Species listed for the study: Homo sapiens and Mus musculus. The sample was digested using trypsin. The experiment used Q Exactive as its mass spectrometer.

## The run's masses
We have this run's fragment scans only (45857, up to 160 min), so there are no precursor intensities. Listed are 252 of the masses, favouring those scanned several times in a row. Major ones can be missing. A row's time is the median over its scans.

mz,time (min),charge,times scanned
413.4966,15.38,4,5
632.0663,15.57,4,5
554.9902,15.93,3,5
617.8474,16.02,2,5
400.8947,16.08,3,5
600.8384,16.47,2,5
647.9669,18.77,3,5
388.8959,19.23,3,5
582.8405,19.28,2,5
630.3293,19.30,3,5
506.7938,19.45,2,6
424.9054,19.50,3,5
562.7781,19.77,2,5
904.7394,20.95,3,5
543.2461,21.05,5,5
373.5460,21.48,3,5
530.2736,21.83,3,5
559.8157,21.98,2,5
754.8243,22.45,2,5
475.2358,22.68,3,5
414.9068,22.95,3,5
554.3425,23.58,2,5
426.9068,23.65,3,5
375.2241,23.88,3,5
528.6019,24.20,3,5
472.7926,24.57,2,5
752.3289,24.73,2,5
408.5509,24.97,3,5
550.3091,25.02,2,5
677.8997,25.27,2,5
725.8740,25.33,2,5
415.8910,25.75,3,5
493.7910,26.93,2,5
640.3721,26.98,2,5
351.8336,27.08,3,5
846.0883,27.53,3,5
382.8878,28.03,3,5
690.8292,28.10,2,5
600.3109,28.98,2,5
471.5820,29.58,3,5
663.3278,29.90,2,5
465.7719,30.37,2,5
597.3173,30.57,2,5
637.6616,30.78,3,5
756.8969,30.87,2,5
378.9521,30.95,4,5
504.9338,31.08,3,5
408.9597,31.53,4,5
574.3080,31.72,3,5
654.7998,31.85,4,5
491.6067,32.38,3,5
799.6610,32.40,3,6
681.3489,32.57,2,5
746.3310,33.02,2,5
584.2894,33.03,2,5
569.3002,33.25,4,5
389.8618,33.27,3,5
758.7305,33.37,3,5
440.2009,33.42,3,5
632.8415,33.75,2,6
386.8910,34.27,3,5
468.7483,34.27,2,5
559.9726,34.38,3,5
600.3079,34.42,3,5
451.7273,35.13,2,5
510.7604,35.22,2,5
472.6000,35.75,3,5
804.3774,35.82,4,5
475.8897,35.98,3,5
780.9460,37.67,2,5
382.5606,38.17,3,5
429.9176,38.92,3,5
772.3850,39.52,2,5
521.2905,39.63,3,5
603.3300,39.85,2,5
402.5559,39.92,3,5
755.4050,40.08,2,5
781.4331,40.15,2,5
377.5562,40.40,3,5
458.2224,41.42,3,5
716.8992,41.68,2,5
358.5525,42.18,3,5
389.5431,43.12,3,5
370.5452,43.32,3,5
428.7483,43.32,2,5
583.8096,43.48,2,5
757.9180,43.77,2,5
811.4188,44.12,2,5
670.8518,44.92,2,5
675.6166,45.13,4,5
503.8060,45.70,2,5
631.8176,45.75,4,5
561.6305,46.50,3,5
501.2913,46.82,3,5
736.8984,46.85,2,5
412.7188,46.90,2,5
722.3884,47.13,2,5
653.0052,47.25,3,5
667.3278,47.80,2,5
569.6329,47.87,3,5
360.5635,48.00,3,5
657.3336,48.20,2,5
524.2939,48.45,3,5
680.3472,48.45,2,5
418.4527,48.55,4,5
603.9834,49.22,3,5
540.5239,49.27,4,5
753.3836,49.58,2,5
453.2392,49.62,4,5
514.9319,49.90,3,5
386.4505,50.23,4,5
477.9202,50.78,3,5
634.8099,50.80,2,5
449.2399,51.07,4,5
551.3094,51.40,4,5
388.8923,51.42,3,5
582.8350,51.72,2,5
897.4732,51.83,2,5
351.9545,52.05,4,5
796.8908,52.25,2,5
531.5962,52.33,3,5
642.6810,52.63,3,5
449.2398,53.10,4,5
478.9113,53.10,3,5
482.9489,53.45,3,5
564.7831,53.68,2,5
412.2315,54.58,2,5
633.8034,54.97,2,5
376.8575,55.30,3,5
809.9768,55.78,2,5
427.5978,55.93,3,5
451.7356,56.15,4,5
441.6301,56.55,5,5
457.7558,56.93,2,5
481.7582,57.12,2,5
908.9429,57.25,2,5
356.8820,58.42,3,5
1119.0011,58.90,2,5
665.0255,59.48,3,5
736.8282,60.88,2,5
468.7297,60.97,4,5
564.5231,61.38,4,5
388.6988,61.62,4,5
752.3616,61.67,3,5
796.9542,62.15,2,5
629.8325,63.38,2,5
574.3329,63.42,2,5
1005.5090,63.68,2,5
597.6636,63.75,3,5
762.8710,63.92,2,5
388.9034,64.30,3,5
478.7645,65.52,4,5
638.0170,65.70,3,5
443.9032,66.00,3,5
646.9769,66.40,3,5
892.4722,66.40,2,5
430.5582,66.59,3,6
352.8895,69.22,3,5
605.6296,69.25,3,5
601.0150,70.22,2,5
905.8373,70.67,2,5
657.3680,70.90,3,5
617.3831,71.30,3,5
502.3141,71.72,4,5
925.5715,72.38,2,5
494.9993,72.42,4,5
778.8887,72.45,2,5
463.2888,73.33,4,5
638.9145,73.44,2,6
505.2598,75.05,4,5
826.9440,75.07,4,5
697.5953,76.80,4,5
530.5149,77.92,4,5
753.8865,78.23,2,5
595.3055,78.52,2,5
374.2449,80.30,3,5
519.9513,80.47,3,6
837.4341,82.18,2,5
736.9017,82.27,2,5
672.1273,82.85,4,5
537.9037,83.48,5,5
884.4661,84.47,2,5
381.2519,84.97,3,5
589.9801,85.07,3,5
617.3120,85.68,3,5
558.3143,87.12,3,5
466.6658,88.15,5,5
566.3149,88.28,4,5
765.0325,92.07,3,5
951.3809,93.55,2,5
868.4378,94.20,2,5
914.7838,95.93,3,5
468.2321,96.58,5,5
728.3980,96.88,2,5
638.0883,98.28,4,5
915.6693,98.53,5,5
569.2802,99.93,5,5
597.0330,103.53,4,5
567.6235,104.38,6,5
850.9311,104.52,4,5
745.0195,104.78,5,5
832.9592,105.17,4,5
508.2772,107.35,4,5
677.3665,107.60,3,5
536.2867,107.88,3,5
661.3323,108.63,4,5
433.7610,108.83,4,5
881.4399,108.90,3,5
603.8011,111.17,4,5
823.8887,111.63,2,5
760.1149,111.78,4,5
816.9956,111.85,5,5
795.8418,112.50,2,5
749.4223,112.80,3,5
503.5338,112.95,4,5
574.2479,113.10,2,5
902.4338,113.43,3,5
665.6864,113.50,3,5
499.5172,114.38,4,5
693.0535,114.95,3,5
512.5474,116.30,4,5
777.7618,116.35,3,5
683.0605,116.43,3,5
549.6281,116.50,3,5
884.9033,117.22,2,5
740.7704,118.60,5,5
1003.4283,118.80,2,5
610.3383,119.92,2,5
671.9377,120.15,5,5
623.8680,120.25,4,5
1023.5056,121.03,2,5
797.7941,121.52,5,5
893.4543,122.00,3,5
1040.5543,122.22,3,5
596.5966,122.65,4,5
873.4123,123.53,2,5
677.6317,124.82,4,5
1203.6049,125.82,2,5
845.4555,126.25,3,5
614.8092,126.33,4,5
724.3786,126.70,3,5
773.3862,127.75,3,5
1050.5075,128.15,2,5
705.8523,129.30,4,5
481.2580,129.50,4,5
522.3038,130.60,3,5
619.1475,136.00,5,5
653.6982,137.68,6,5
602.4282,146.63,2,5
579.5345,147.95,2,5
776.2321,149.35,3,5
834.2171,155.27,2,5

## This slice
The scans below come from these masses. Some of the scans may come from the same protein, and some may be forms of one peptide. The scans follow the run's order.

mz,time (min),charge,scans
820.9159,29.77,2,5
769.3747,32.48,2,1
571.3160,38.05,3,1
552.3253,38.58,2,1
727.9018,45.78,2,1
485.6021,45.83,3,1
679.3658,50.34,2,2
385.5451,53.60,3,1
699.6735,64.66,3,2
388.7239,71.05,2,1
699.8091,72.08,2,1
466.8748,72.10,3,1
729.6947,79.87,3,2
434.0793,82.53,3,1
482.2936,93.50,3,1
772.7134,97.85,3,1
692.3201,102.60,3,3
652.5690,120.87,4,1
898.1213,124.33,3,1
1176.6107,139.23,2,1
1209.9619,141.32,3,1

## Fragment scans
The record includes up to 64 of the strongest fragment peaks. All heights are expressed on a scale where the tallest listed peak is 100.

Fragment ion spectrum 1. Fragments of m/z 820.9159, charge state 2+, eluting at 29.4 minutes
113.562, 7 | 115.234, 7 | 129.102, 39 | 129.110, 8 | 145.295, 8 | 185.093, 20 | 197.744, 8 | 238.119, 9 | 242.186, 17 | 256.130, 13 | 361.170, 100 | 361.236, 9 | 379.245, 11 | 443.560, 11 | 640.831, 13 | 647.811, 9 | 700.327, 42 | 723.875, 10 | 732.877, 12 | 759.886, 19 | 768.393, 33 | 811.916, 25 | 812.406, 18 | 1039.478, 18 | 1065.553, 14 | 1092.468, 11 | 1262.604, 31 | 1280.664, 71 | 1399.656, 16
Rank 1: IKHGLSEKGDSQPSAS (90%)
Protein: OCIA domain-containing protein 2 (OCIAD2, Q56VL3)
Peak labels: PS internal at 185.093; PSA-H2O internal at 238.119; b(2) at 242.186; PSA internal at 256.130; y(4) at 361.170; b(3)-H2O at 361.236; b(3) at 379.245; b(12)++ at 640.831; y(14)++ at 700.327; b(14)-H2O++ at 723.875; b(14)++ at 732.877; b(15)-NH3++ at 759.886; b(15)++ at 768.393; precursor-H2O++ at 811.916; precursor-NH3++ at 812.406; b(10) at 1065.553; y(11) at 1092.468; y(13) at 1262.604; b(12) at 1280.664; y(14) at 1399.656

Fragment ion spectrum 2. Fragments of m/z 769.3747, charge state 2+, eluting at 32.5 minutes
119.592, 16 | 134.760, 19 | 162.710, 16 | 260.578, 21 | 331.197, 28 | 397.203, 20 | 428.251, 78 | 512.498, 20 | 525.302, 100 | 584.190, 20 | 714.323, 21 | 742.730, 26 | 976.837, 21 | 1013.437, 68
Rank 1: GNQDKDAHFPPPSK (60%); alternatively other (40%)
Protein: OCIA domain-containing protein 2 (OCIAD2, Q56VL3), if the peptide is right
Peak labels: y(3) at 331.197; y(4) at 428.251; y(5) at 525.302; b(9) at 1013.437

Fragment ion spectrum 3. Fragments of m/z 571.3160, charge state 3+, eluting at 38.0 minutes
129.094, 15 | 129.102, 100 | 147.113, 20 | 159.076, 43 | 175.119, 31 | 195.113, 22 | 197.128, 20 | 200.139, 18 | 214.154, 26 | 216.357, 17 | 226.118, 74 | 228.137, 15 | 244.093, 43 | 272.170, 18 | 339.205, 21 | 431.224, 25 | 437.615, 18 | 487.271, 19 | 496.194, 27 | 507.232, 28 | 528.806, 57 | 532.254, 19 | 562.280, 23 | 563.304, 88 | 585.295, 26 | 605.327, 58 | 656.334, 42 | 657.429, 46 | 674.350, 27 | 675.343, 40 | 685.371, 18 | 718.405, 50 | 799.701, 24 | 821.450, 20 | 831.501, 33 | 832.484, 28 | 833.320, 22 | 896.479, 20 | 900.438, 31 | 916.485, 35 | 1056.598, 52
Rank 1: ASGKSPQPQLLSNKEK (90%)
Protein: Leucine--tRNA ligase, mitochondrial (LARS2, Q15031)
Peak labels: y(1)-H2O at 129.102; y(1) at 147.113; b(2) at 159.076; PQL internal at 339.205; b(5) at 431.224; y(9)++ at 528.806; y(5) at 605.327; b(7) at 656.334; y(6) at 718.405; y(7) at 831.501; y(9) at 1056.598

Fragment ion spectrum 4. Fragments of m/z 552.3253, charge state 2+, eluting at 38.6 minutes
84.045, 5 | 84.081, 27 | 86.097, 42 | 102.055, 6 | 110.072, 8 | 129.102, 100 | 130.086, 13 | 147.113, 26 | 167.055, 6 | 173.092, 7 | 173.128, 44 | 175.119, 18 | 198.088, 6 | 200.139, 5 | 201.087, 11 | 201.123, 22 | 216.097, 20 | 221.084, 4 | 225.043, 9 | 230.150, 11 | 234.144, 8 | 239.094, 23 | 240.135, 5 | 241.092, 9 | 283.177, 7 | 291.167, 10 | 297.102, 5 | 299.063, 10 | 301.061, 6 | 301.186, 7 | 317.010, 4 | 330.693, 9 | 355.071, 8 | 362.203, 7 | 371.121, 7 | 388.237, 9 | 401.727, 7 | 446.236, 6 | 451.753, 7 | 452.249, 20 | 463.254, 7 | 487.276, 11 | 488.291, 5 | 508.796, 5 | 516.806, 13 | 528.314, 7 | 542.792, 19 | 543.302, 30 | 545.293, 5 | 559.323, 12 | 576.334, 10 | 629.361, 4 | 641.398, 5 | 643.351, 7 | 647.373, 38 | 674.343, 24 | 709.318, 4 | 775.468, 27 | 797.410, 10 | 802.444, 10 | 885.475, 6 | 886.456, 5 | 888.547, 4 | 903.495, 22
Rank 1: AGSLKAITAGSK (99%)
Protein: Endonuclease G, mitochondrial (ENDOG, Q14249)
Peak labels: K-NH3 immonium at 84.081; L/I immonium at 86.097; y(1)-H2O at 129.102; y(1)-NH3 at 130.086; y(1) at 147.113; b(3)-H2O at 198.088; b(3) at 216.097; y(2) at 234.144; y(3) at 291.167; y(4) at 362.203; y(8)++ at 388.237; y(5) at 463.254; y(10)++ at 488.291; y(11)++ at 516.806; b(6) at 528.314; y(6) at 576.334; y(7)-H2O at 629.361; b(7) at 641.398; y(7) at 647.373; y(8) at 775.468; y(9) at 888.547
Probably co-isolated: SLTKDLGGNAK, 2+, precursor 552.31. Ions: b(2) at 201.123; y(5) at 446.236; b(5) at 545.293; y(6) at 559.323; y(7) at 674.343; y(8) at 802.444; y(9) at 903.495

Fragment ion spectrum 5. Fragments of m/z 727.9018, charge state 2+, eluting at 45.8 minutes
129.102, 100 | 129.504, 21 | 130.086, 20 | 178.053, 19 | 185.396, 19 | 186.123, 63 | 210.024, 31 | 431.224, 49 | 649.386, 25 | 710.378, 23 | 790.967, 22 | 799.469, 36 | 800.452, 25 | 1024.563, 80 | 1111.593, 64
Rank 1: ASGKSPQPQLLSNK (60%); alternatively other (40%)
Protein: Leucine--tRNA ligase, mitochondrial (LARS2, Q15031), if the peptide is right
Peak labels: y(1)-H2O at 129.102; y(1)-NH3 at 130.086; GK internal at 186.123; b(5) at 431.224; y(7) at 799.469; y(9) at 1024.563; y(10) at 1111.593

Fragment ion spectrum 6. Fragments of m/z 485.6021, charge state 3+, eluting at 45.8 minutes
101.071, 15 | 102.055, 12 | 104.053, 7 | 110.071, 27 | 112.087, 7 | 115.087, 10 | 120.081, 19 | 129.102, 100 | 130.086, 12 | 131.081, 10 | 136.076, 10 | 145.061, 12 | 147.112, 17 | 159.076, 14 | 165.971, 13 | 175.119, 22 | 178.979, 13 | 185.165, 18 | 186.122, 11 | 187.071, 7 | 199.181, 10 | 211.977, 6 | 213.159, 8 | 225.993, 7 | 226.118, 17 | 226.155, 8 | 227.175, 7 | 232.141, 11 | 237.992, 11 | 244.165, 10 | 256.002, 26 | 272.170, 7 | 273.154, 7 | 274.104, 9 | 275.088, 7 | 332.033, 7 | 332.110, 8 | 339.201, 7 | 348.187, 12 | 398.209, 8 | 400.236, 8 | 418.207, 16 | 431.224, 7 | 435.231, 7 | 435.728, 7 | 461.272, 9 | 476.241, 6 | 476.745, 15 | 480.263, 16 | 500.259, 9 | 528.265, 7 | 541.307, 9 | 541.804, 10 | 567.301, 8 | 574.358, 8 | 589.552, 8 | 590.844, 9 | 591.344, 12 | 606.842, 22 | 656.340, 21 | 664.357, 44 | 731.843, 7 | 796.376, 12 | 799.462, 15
Against scan 3, this peptide measures about 257.14 Da lighter. Recurring here: that scan's b(2), b(5), b(7) and y(1). Moved by the same mass, divided by the ion's charge: that scan's y(5) to 348.187 (y(3) here), y(6) to 461.272 (y(4) here), y(7) to 574.358 (y(5) here), y(9) to 799.462 (y(7) here), y(9)++ to 400.236 (y(7)++ here).
Rank 1: ASGKSPQPQLLSNK (99%)
Protein: Leucine--tRNA ligase, mitochondrial (LARS2, Q15031)
Peak labels: Q immonium at 101.071; y(1)-H2O at 129.102; y(1)-NH3 at 130.086; y(2)++ at 131.081; y(1) at 147.112; b(2) at 159.076; y(3) at 348.187; y(7)++ at 400.236; b(5) at 431.224; y(4) at 461.272; y(5) at 574.358; b(7) at 656.340; y(7) at 799.462

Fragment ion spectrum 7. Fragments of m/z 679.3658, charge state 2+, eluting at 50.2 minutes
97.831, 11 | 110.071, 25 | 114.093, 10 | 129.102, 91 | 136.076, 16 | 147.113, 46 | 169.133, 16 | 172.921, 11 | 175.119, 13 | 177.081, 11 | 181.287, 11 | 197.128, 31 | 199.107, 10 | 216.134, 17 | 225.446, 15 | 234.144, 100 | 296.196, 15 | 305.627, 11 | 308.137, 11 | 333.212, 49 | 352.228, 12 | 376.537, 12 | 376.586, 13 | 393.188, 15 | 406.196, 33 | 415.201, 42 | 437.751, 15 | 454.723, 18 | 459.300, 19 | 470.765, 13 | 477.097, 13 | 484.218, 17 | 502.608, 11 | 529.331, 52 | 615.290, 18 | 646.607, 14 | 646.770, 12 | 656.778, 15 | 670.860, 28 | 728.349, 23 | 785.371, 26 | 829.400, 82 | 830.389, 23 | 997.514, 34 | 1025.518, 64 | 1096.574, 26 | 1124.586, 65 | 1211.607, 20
Rank 1: RNSC(+57.02)PLTPVVSK (90%)
Protein: rRNA methyltransferase 1, mitochondrial (MRM1, Q6IN84)
Peak labels: y(1)-H2O at 129.102; y(1) at 147.113; PV-CO internal at 169.133; PV internal at 197.128; TP internal at 199.107; y(2)-H2O at 216.134; y(2) at 234.144; PVV internal at 296.196; y(3) at 333.212; b(7)-H2O++ at 406.196; b(7)++ at 415.201; b(8)-H2O++ at 454.723; y(5) at 529.331; b(6) at 728.349; b(7) at 829.400; b(9) at 1025.518; b(10) at 1124.586; b(11) at 1211.607

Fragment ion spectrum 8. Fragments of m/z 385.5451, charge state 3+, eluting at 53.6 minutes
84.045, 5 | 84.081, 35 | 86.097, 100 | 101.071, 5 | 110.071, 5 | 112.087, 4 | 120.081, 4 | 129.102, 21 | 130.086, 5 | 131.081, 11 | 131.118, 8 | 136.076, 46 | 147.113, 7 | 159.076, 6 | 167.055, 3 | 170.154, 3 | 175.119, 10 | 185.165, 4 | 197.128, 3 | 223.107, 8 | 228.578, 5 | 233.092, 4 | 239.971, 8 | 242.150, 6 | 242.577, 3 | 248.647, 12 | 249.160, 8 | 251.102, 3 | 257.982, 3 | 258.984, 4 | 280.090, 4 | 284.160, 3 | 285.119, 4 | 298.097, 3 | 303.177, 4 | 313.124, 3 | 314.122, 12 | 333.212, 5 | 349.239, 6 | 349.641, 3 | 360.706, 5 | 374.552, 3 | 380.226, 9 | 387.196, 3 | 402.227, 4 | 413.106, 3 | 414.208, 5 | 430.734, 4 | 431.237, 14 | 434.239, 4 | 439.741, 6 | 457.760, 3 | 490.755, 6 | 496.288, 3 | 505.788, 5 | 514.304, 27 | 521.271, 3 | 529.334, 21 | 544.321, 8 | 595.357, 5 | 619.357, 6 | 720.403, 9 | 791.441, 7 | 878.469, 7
Rank 1: IYSATGKWTK (99%)
Protein: Leucine--tRNA ligase, mitochondrial (LARS2, Q15031)
Peak labels: K-NH3 immonium at 84.081; L/I immonium at 86.097; y(1)-H2O at 129.102; y(1)-NH3 at 130.086; SA-CO internal at 131.081; Y immonium at 136.076; y(1) at 147.113; SA internal at 159.076; YS-CO internal at 223.107; YS-H2O internal at 233.092; a(2) at 249.160; YS internal at 251.102; y(6)++ at 360.706; y(8)-H2O++ at 430.734; y(3) at 434.239; y(8)++ at 439.741; y(9)++ at 521.271; y(4)-H2O at 544.321; y(5) at 619.357; y(6) at 720.403; y(7) at 791.441; y(8) at 878.469

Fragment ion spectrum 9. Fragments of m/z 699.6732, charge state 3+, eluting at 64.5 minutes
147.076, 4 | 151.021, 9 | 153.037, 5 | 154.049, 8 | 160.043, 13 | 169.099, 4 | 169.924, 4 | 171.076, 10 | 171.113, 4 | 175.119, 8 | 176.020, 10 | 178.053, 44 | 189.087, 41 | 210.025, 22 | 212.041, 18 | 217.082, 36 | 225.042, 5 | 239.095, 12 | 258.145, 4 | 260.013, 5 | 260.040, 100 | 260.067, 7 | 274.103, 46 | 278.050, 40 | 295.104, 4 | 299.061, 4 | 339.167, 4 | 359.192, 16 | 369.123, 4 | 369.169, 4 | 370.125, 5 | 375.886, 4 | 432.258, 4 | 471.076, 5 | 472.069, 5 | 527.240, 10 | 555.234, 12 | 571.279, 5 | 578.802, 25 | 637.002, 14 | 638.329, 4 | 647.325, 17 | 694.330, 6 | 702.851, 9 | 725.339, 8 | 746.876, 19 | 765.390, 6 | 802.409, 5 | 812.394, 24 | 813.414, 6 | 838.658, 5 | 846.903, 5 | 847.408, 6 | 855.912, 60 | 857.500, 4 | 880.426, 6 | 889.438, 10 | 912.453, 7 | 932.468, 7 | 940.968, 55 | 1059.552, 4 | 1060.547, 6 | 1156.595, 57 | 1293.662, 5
Rank 1: SEGLSMAQHPGLSSGPEKER (99%)
Protein: rRNA methyltransferase 1, mitochondrial (MRM1, Q6IN84)
Peak labels: GL internal at 171.113; y(1) at 175.119; a(2) at 189.087; b(2) at 217.082; EK internal at 258.145; b(3) at 274.103; y(3) at 432.258; y(11)++ at 578.802; y(12)-H2O++ at 638.329; y(12)++ at 647.325; y(13)-NH3++ at 702.851; y(14)++ at 746.876; y(7) at 802.409; y(15)++ at 812.394; y(16)-H2O++ at 846.903; y(16)-NH3++ at 847.408; y(16)++ at 855.912; y(8) at 889.438; y(17)++ at 912.453; y(18)++ at 940.968; y(10) at 1059.552; y(10) M+1 at 1060.547; y(11) at 1156.595; y(12) at 1293.662

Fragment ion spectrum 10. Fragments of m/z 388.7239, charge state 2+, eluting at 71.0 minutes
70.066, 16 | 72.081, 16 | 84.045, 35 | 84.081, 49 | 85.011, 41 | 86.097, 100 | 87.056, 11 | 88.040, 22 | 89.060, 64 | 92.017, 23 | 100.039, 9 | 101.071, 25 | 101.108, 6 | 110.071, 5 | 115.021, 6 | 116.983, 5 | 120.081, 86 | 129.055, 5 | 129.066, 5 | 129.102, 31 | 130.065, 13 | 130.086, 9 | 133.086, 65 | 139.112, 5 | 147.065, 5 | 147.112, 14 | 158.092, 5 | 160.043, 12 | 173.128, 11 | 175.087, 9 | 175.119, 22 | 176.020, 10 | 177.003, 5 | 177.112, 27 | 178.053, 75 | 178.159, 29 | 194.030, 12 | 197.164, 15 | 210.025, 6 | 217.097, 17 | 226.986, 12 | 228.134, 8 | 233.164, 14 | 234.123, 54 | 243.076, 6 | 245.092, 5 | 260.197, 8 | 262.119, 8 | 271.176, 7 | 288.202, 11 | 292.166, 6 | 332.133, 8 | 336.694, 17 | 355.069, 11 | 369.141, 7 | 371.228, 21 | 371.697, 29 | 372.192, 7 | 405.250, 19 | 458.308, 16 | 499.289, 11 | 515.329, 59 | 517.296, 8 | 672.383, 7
Rank 1: NFGAVLR (95%)
Protein: rRNA methyltransferase 1, mitochondrial (MRM1, Q6IN84)
Peak labels: V immonium at 72.081; L/I immonium at 86.097; a(1) at 87.056; F immonium at 120.081; y(1)-NH3 at 158.092; y(1) at 175.119; GAV internal at 228.134; a(2) at 234.123; b(2)-NH3 at 245.092; b(2) at 262.119; y(2)-NH3 at 271.176; y(2) at 288.202; y(4) at 458.308; y(5) at 515.329

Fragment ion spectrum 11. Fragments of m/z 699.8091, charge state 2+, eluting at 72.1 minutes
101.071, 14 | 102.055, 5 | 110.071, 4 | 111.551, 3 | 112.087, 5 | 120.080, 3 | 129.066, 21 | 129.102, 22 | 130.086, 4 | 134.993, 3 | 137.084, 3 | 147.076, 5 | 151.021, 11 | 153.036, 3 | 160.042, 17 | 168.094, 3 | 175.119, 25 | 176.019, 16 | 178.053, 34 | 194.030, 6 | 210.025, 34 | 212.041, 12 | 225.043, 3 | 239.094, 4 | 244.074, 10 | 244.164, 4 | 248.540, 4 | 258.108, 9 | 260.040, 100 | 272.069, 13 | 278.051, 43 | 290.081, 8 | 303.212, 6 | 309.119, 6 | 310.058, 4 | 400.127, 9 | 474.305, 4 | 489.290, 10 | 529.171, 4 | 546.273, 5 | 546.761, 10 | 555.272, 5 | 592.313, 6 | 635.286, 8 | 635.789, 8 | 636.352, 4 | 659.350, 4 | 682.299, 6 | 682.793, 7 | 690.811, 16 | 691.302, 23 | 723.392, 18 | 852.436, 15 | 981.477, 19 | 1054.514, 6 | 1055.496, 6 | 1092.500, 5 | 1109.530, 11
Rank 1: EC(+57.02)QEESFWKR (99%)
Protein: OCIA domain-containing protein 2 (OCIAD2, Q56VL3)
Peak labels: Q immonium at 101.071; a(1) at 102.055; R-NH3 immonium at 112.087; F immonium at 120.080; y(1) at 175.119; b(2)-H2O at 272.069; b(2) at 290.081; y(2) at 303.212; b(3)-H2O at 400.127; y(3) at 489.290; b(4)-H2O at 529.171; y(8)-H2O++ at 546.273; y(8)-NH3++ at 546.761; y(8)++ at 555.272; y(9)++ at 635.286; y(9)++ M+1 at 635.789; y(4) at 636.352; precursor-H2O++ at 690.811; precursor-NH3++ at 691.302; y(5) at 723.392; y(6) at 852.436; y(7) at 981.477; y(8)-NH3 at 1092.500; y(8) at 1109.530

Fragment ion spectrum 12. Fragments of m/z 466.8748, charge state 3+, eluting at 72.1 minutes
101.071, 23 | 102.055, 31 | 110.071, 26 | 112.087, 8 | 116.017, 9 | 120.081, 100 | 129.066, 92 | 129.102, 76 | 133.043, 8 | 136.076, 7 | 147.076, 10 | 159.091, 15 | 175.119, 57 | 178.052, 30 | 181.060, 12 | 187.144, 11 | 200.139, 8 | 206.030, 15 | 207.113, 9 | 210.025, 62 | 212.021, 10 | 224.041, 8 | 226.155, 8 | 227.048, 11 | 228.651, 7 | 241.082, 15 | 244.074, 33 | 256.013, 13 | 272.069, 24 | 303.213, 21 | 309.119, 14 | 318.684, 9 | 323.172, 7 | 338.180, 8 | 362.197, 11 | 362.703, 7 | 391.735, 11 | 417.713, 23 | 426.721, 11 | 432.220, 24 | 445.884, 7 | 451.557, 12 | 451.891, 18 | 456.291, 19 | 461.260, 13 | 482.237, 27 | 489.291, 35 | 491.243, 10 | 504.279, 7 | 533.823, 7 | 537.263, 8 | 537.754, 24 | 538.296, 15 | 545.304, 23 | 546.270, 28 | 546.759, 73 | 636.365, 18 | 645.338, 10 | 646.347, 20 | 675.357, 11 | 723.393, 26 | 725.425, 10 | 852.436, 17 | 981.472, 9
The same neutral mass as scan 11, in a different charge state and at about the same time. Shared peaks include scan 11's y(1), y(2), y(3), y(4), y(5), y(6) and y(7).
Rank 1: EC(+57.02)QEESFWKR (99%)
Protein: OCIA domain-containing protein 2 (OCIAD2, Q56VL3)
Peak labels: Q immonium at 101.071; a(1) at 102.055; R-NH3 immonium at 112.087; F immonium at 120.081; C(cam) immonium at 133.043; W immonium at 159.091; y(1) at 175.119; b(2)-H2O at 272.069; y(2) at 303.213; y(4)++ at 318.684; y(5)++ at 362.197; y(6)-H2O++ at 417.713; y(6)++ at 426.721; y(7)-H2O++ at 482.237; y(3) at 489.291; y(7)++ at 491.243; y(8)-H2O++ at 546.270; y(8)-NH3++ at 546.759; y(4) at 636.365; y(5) at 723.393; y(6) at 852.436; y(7) at 981.472

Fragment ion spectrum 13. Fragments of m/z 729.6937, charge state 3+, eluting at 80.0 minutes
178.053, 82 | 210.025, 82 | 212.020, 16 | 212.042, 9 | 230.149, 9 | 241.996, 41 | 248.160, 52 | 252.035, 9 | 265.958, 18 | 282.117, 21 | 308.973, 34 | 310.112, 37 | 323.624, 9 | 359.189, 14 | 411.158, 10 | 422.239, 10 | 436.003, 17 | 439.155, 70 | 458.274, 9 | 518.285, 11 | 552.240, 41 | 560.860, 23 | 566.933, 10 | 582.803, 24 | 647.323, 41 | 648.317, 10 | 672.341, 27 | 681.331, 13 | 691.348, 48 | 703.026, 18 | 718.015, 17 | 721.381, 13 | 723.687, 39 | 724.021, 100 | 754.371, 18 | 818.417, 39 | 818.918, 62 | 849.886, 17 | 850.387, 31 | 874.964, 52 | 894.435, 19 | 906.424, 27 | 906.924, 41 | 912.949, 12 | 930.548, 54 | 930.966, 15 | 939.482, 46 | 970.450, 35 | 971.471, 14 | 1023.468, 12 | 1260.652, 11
Rank 1: N(+0.98)GHEIKVDEERENFLQTK (95%)
Protein: Large ribosomal subunit protein uL1m (MRPL1, Q9BYD6)
Peak labels: y(2)-H2O at 230.149; y(2) at 248.160; a(3) at 282.117; b(3) at 310.112; y(3)-NH3 at 359.189; a(4) at 411.158; b(4) at 439.155; y(8)++ at 518.285; b(5) at 552.240; y(9)++ at 582.803; y(10)++ at 647.323; y(16)+++ at 672.341; y(17)+++ at 691.348; precursor-H2O+++ at 723.687; precursor-NH3+++ at 724.021; y(12)++ at 754.371; y(13)++ at 818.417; y(13)++ M+1 at 818.918; b(14)++ at 849.886; b(14)++ M+1 at 850.387; y(14)++ at 874.964; b(8) at 894.435; b(15)++ at 906.424; b(15)++ M+1 at 906.924; y(15)-NH3++ at 930.966; y(15)++ at 939.482; b(16)++ at 970.450; b(9) at 1023.468

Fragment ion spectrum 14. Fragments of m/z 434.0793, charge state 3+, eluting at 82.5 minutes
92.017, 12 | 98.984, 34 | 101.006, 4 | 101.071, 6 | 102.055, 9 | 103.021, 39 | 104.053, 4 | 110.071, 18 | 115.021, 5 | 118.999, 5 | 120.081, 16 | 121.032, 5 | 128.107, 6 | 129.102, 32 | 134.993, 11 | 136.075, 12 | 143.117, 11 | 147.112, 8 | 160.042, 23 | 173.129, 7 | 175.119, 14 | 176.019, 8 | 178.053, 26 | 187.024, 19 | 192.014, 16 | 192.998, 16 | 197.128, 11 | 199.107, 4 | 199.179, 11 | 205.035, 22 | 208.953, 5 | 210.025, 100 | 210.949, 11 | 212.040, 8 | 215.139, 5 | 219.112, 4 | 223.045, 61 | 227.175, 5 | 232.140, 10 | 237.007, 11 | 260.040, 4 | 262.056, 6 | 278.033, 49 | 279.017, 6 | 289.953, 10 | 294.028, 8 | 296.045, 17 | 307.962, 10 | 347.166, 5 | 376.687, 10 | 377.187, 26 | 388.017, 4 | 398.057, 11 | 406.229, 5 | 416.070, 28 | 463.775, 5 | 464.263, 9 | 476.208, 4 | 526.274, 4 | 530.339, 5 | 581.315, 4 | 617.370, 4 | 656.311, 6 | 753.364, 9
Rank 1: unknown

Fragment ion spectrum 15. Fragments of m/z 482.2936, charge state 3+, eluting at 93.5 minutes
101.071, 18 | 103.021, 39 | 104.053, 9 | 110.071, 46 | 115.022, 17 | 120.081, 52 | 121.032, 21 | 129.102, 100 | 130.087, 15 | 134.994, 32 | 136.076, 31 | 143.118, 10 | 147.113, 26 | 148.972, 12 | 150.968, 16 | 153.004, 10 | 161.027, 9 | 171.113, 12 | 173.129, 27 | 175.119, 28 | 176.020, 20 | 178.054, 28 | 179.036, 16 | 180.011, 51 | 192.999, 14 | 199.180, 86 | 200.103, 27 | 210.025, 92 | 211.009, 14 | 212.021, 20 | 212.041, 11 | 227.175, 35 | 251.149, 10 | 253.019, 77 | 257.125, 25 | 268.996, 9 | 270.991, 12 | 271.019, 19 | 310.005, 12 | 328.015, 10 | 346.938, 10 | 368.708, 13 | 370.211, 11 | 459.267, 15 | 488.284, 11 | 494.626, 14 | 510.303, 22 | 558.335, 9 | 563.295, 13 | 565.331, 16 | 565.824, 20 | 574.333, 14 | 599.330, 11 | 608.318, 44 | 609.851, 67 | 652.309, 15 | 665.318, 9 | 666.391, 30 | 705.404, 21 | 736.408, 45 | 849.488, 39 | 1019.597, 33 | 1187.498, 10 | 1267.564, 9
Rank 1: LLAQGLIKGQTFR (99%)
Protein: Leucine--tRNA ligase, mitochondrial (LARS2, Q15031)
Peak labels: Q immonium at 101.071; F immonium at 120.081; y(1) at 175.119; a(2) at 199.180; b(2) at 227.175; AQG internal at 257.125; y(6)++ at 368.708; LAQG internal at 370.211; y(9)++ at 510.303; y(10)-H2O++ at 565.331; y(10)-NH3++ at 565.824; y(10)++ at 574.333; y(5) at 608.318; y(11)++ at 609.851; y(12)++ at 666.391; y(6) at 736.408; y(7) at 849.488; y(9) at 1019.597

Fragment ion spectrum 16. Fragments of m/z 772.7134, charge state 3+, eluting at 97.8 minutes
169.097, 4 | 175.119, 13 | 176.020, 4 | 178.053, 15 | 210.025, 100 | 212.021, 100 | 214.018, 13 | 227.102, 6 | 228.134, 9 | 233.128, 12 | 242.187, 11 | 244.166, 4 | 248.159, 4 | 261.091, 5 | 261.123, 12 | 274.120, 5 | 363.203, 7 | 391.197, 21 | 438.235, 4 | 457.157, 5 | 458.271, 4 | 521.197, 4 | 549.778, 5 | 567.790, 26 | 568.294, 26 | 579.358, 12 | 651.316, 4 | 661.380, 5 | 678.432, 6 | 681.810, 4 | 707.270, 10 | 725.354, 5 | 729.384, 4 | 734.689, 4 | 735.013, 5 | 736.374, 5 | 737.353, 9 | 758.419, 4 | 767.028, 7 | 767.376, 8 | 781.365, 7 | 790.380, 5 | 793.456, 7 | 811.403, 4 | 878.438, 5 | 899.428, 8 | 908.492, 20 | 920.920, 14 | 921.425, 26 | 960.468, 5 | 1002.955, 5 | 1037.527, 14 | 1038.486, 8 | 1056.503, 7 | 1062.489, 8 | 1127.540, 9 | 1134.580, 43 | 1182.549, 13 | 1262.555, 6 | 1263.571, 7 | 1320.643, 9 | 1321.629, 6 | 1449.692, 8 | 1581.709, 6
Rank 1: IKAYPYMEGEPEDDVYLKR (99%)
Protein: Large ribosomal subunit protein uL1m (MRPL1, Q9BYD6)
Peak labels: y(1) at 175.119; b(2) at 242.187; KAY internal at 363.203; PEDD internal at 457.157; b(4)-H2O at 458.271; y(9)++ at 567.790; y(9)++ M+1 at 568.294; y(4) at 579.358; y(5) at 678.432; PYMEGE internal at 707.270; y(12)++ at 725.354; y(18)+++ at 735.013; precursor-NH3+++ at 767.028; y(6) at 793.456; y(7) at 908.492; y(15)++ at 920.920; y(15)++ M+1 at 921.425; y(8) at 1037.527; b(18)-H2O++ at 1062.489; y(9) at 1134.580; b(10) at 1182.549; b(11)-NH3 at 1262.555; y(11) at 1320.643; y(12) at 1449.692

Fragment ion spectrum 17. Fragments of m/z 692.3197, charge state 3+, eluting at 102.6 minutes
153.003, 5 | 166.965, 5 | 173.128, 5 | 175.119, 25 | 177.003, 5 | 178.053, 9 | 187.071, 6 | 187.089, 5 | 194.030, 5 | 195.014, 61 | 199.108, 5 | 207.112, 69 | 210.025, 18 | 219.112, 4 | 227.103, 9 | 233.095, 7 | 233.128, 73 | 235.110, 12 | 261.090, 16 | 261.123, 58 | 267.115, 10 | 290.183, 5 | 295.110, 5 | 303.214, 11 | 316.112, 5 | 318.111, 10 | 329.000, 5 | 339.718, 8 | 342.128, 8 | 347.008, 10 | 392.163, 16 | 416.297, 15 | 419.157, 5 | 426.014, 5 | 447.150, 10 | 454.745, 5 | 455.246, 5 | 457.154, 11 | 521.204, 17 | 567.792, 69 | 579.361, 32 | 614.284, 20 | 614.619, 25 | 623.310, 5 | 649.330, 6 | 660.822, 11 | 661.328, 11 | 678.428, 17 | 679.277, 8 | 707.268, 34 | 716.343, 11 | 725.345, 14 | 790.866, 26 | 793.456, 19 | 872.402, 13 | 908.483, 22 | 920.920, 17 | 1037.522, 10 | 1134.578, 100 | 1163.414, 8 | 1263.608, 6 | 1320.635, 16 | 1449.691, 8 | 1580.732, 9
Compared with scan 16, this peptide measures about 241.18 Da lighter. Recurring here: scan 16's y(7), y(8), y(9), y(9)++, y(11), y(12), y(12)++ and y(15)++.
Rank 1: AYPYMEGEPEDDVYLKR (99%)
Protein: Large ribosomal subunit protein uL1m (MRPL1, Q9BYD6)
Peak labels: y(1) at 175.119; EG internal at 187.071; EP-CO internal at 199.108; a(2) at 207.112; EP internal at 227.103; ME-CO internal at 233.095; YP-CO internal at 233.128; b(2) at 235.110; ME internal at 261.090; YP internal at 261.123; YM-CO internal at 267.115; y(4)++ at 290.183; YM internal at 295.110; y(2) at 303.214; EGE internal at 316.112; MEG internal at 318.111; y(5)++ at 339.718; PED internal at 342.128; PYM internal at 392.163; y(3) at 416.297; y(7)++ at 454.745; PEDD internal at 457.154; PYME internal at 521.204; y(9)++ at 567.792; y(4) at 579.361; y(15)+++ at 614.284; y(15)+++ M+1 at 614.619; y(10)-H2O++ at 623.310; y(11)++ at 660.822; y(11)++ M+1 at 661.328; y(5) at 678.428; PYMEGE internal at 707.268; y(12)-H2O++ at 716.343; y(12)++ at 725.345; y(13)++ at 790.866; y(6) at 793.456; y(14)++ at 872.402; y(7) at 908.483; y(15)++ at 920.920; y(8) at 1037.522; y(9) at 1134.578; y(10) at 1263.608; y(11) at 1320.635; y(12) at 1449.691; y(13) at 1580.732

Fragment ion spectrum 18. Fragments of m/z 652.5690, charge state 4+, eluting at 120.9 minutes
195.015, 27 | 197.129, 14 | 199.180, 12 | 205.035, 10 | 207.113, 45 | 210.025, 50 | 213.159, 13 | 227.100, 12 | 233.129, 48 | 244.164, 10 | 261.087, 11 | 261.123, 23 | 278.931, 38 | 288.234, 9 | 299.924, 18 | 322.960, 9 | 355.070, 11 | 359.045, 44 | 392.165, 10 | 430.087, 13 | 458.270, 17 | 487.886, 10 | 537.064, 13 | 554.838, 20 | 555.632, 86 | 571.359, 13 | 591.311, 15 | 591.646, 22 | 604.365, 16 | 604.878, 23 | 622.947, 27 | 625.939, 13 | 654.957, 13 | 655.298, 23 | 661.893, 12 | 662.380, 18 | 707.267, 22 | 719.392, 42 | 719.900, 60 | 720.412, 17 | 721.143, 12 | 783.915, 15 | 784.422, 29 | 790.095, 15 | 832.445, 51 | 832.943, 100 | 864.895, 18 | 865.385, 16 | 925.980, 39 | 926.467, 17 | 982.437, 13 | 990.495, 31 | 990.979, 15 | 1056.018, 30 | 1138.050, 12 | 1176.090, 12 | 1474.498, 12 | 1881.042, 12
Rank 1: AYPYMEGEPEDDVYLKRLYPR as its M+3 isotope (90%)
Protein: Large ribosomal subunit protein uL1m (MRPL1, Q9BYD6)
Peak labels: a(2) at 207.113; y(8)++ at 554.838; y(9)++ at 604.365; y(10)++ at 661.893; y(11)++ at 719.392; y(11)++ M+1 at 719.900; y(12)++ at 783.915; y(12)++ M+1 at 784.422; y(13)++ at 832.445; y(13)++ M+1 at 832.943

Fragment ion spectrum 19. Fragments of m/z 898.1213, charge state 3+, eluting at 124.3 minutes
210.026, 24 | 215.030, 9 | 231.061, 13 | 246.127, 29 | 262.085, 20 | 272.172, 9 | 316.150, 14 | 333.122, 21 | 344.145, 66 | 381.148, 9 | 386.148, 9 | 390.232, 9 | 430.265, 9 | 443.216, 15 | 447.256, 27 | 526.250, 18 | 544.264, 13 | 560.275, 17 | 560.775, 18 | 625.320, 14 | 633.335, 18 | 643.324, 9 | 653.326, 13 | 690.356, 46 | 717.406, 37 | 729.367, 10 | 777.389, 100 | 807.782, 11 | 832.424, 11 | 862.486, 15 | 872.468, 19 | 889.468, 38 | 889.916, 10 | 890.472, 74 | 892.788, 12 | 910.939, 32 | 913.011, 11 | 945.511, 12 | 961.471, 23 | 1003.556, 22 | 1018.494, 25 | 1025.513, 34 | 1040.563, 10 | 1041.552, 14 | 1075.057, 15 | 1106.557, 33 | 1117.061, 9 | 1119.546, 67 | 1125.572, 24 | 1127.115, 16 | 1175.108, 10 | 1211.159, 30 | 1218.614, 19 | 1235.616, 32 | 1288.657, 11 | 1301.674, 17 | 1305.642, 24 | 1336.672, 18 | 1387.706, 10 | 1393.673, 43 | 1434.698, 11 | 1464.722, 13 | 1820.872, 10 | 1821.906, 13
Rank 1: DDLVTVKTPAFAESVTEGDVRWEK (99%)
Protein: Dihydrolipoyllysine-residue succinyltransferase component of 2-oxoglutarate dehydrogenase complex, mitochondrial (DLST, P36957)
Peak labels: b(2) at 231.061; a(3) at 316.150; b(3) at 344.145; TVKT internal at 430.265; b(4) at 443.216; b(5)-H2O at 526.250; b(5) at 544.264; y(9)++ at 560.275; y(9)++ M+1 at 560.775; b(6)-H2O at 625.320; b(6) at 643.324; y(11)++ at 653.326; y(5) at 717.406; b(14)-NH3++ at 729.367; y(6) at 832.424; b(8) at 872.468; y(7) at 889.468; y(16)++ at 910.939; y(17)++ at 961.471; y(8) at 1018.494; y(18)++ at 1025.513; b(10) at 1040.563; y(19)++ at 1075.057; y(20)-NH3++ at 1117.061; y(9) at 1119.546; y(20)++ at 1125.572; y(21)++ at 1175.108; y(10) at 1218.614; y(11) at 1305.642; b(13) at 1387.706; y(12) at 1434.698; y(16) at 1820.872

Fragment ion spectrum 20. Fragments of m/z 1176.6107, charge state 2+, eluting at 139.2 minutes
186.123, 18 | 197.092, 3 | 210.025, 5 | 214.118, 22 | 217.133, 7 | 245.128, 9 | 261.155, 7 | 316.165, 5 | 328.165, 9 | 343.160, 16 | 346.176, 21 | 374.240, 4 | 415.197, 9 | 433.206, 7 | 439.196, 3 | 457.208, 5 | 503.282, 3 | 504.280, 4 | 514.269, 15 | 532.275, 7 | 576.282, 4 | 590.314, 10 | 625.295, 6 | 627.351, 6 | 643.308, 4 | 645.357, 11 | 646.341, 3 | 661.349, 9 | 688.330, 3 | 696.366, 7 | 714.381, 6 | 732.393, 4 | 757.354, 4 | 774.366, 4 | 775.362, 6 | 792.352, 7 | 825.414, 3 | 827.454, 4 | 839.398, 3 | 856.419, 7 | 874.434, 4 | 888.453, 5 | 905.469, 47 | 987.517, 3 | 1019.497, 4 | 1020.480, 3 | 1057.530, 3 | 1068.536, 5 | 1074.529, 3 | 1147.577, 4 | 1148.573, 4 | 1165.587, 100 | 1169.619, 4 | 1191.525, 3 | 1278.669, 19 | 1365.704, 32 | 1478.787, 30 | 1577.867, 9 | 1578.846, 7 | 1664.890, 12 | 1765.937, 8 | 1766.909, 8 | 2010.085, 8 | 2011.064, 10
Rank 1: NVEPFTSVLSLPYPFASEINK (99%)
Protein: Large ribosomal subunit protein uL1m (MRPL1, Q9BYD6)
Peak labels: a(2) at 186.123; b(2)-NH3 at 197.092; b(2) at 214.118; PF-CO internal at 217.133; PF internal at 245.128; y(2) at 261.155; PFA internal at 316.165; PFT-H2O internal at 328.165; b(3) at 343.160; PFT internal at 346.176; y(3) at 374.240; PFTS internal at 433.206; y(4) at 503.282; PFTSV internal at 532.275; PYPFA internal at 576.282; y(5) at 590.314; PFTSVL internal at 645.357; y(6) at 661.349; b(6) at 688.330; b(7)-H2O at 757.354; b(7) at 775.362; b(8)-H2O at 856.419; b(8) at 874.434; y(8)-NH3 at 888.453; y(8) at 905.469; b(9) at 987.517; y(9) at 1068.536; y(10)-H2O at 1147.577; y(10)-H2O M+1 at 1148.573; y(10) at 1165.587; b(11)-H2O at 1169.619; y(11) at 1278.669; y(12) at 1365.704; y(13) at 1478.787; y(14) at 1577.867; y(15) at 1664.890; y(16) at 1765.937

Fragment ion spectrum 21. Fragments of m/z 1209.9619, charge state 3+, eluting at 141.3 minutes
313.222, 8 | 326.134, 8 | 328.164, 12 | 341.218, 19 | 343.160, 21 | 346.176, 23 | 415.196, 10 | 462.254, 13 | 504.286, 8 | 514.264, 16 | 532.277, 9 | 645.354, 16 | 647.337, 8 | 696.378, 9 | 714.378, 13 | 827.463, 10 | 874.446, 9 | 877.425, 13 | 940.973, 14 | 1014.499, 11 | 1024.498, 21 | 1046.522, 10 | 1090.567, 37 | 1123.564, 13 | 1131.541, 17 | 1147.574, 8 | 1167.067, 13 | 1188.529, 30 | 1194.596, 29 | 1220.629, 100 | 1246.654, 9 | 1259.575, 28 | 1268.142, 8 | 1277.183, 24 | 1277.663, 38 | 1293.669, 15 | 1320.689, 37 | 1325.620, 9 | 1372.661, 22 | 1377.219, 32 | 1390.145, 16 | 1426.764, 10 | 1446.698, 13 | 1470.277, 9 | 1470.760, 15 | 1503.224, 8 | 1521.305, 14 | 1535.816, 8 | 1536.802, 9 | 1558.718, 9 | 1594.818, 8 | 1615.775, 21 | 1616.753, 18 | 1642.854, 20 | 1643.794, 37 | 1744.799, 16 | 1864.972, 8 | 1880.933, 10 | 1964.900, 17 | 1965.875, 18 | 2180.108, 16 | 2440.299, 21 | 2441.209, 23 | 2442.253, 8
Rank 1: NVEPFTSVLSLPYPFASEINKVAVFTENASEVK as its M+1 isotope (99%)
Protein: Large ribosomal subunit protein uL1m (MRPL1, Q9BYD6)
Peak labels: b(3)-NH3 at 326.134; PFT-H2O internal at 328.164; b(3) at 343.160; PFT internal at 346.176; y(4) at 462.254; PFTSV internal at 532.277; y(6) at 647.337; b(8) at 874.446; y(8) at 877.425; y(9) at 1024.498; y(20)++ at 1090.567; y(10) at 1123.564; y(11) at 1194.596; y(22)++ at 1220.629; y(23)-H2O++ at 1268.142; y(23)++ at 1277.183; y(12) at 1293.669; y(24)++ at 1320.689; y(25)++ at 1377.219; y(26)++ at 1426.764; y(27)++ at 1470.277; y(14) at 1535.816; y(30)++ at 1642.854; y(17) at 1864.972; y(20) at 2180.108

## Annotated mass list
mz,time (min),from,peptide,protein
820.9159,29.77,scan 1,IKHGLSEKGDSQPSAS,OCIAD2
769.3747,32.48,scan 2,GNQDKDAHFPPPSK (uncertain),"OCIAD2, if the peptide is right"
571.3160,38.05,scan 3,ASGKSPQPQLLSNKEK,LARS2
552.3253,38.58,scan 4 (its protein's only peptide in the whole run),AGSLKAITAGSK,ENDOG (rests on one peptide)
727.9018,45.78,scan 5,ASGKSPQPQLLSNK (uncertain),"LARS2, if the peptide is right"
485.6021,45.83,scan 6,ASGKSPQPQLLSNK,LARS2
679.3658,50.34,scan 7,RNSC(+57.02)PLTPVVSK,MRM1
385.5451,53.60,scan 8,IYSATGKWTK,LARS2
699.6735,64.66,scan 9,SEGLSMAQHPGLSSGPEKER,MRM1
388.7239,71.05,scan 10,NFGAVLR,MRM1
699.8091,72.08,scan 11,EC(+57.02)QEESFWKR,OCIAD2
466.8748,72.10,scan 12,EC(+57.02)QEESFWKR,OCIAD2
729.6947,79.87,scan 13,N(+0.98)GHEIKVDEERENFLQTK,MRPL1
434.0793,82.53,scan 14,unknown,-
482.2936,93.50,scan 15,LLAQGLIKGQTFR,LARS2
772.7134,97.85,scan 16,IKAYPYMEGEPEDDVYLKR,MRPL1
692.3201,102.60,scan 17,AYPYMEGEPEDDVYLKR,MRPL1
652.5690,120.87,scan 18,AYPYMEGEPEDDVYLKRLYPR as its M+3 isotope,MRPL1
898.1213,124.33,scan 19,DDLVTVKTPAFAESVTEGDVRWEK,DLST
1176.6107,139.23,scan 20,NVEPFTSVLSLPYPFASEINK,MRPL1
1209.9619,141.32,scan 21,NVEPFTSVLSLPYPFASEINKVAVFTENASEVK as its M+1 isotope,MRPL1

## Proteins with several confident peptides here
- Scans 1, 11 and 12: 2 peptides of OCIA domain-containing protein 2 (OCIAD2, Q56VL3). These scans cover residues 45-54 and 139-154 of its 154 residues. Scan 2 may belong here too.
- Scans 3, 6, 8 and 15: 4 peptides of Leucine--tRNA ligase, mitochondrial (LARS2, Q15031). These scans cover residues 40-49, 593-605 and 707-722 of its 903 residues. Scan 5 may belong here too.
- Scans 7, 9 and 10: 3 peptides of rRNA methyltransferase 1, mitochondrial (MRM1, Q6IN84). These scans cover residues 158-164, 179-190 and 330-349 of its 353 residues.
- Scans 13, 16, 17, 18, 20 and 21: 6 peptides of Large ribosomal subunit protein uL1m (MRPL1, Q9BYD6). These scans cover residues 72-94, 136-168 and 239-256 of its 325 residues.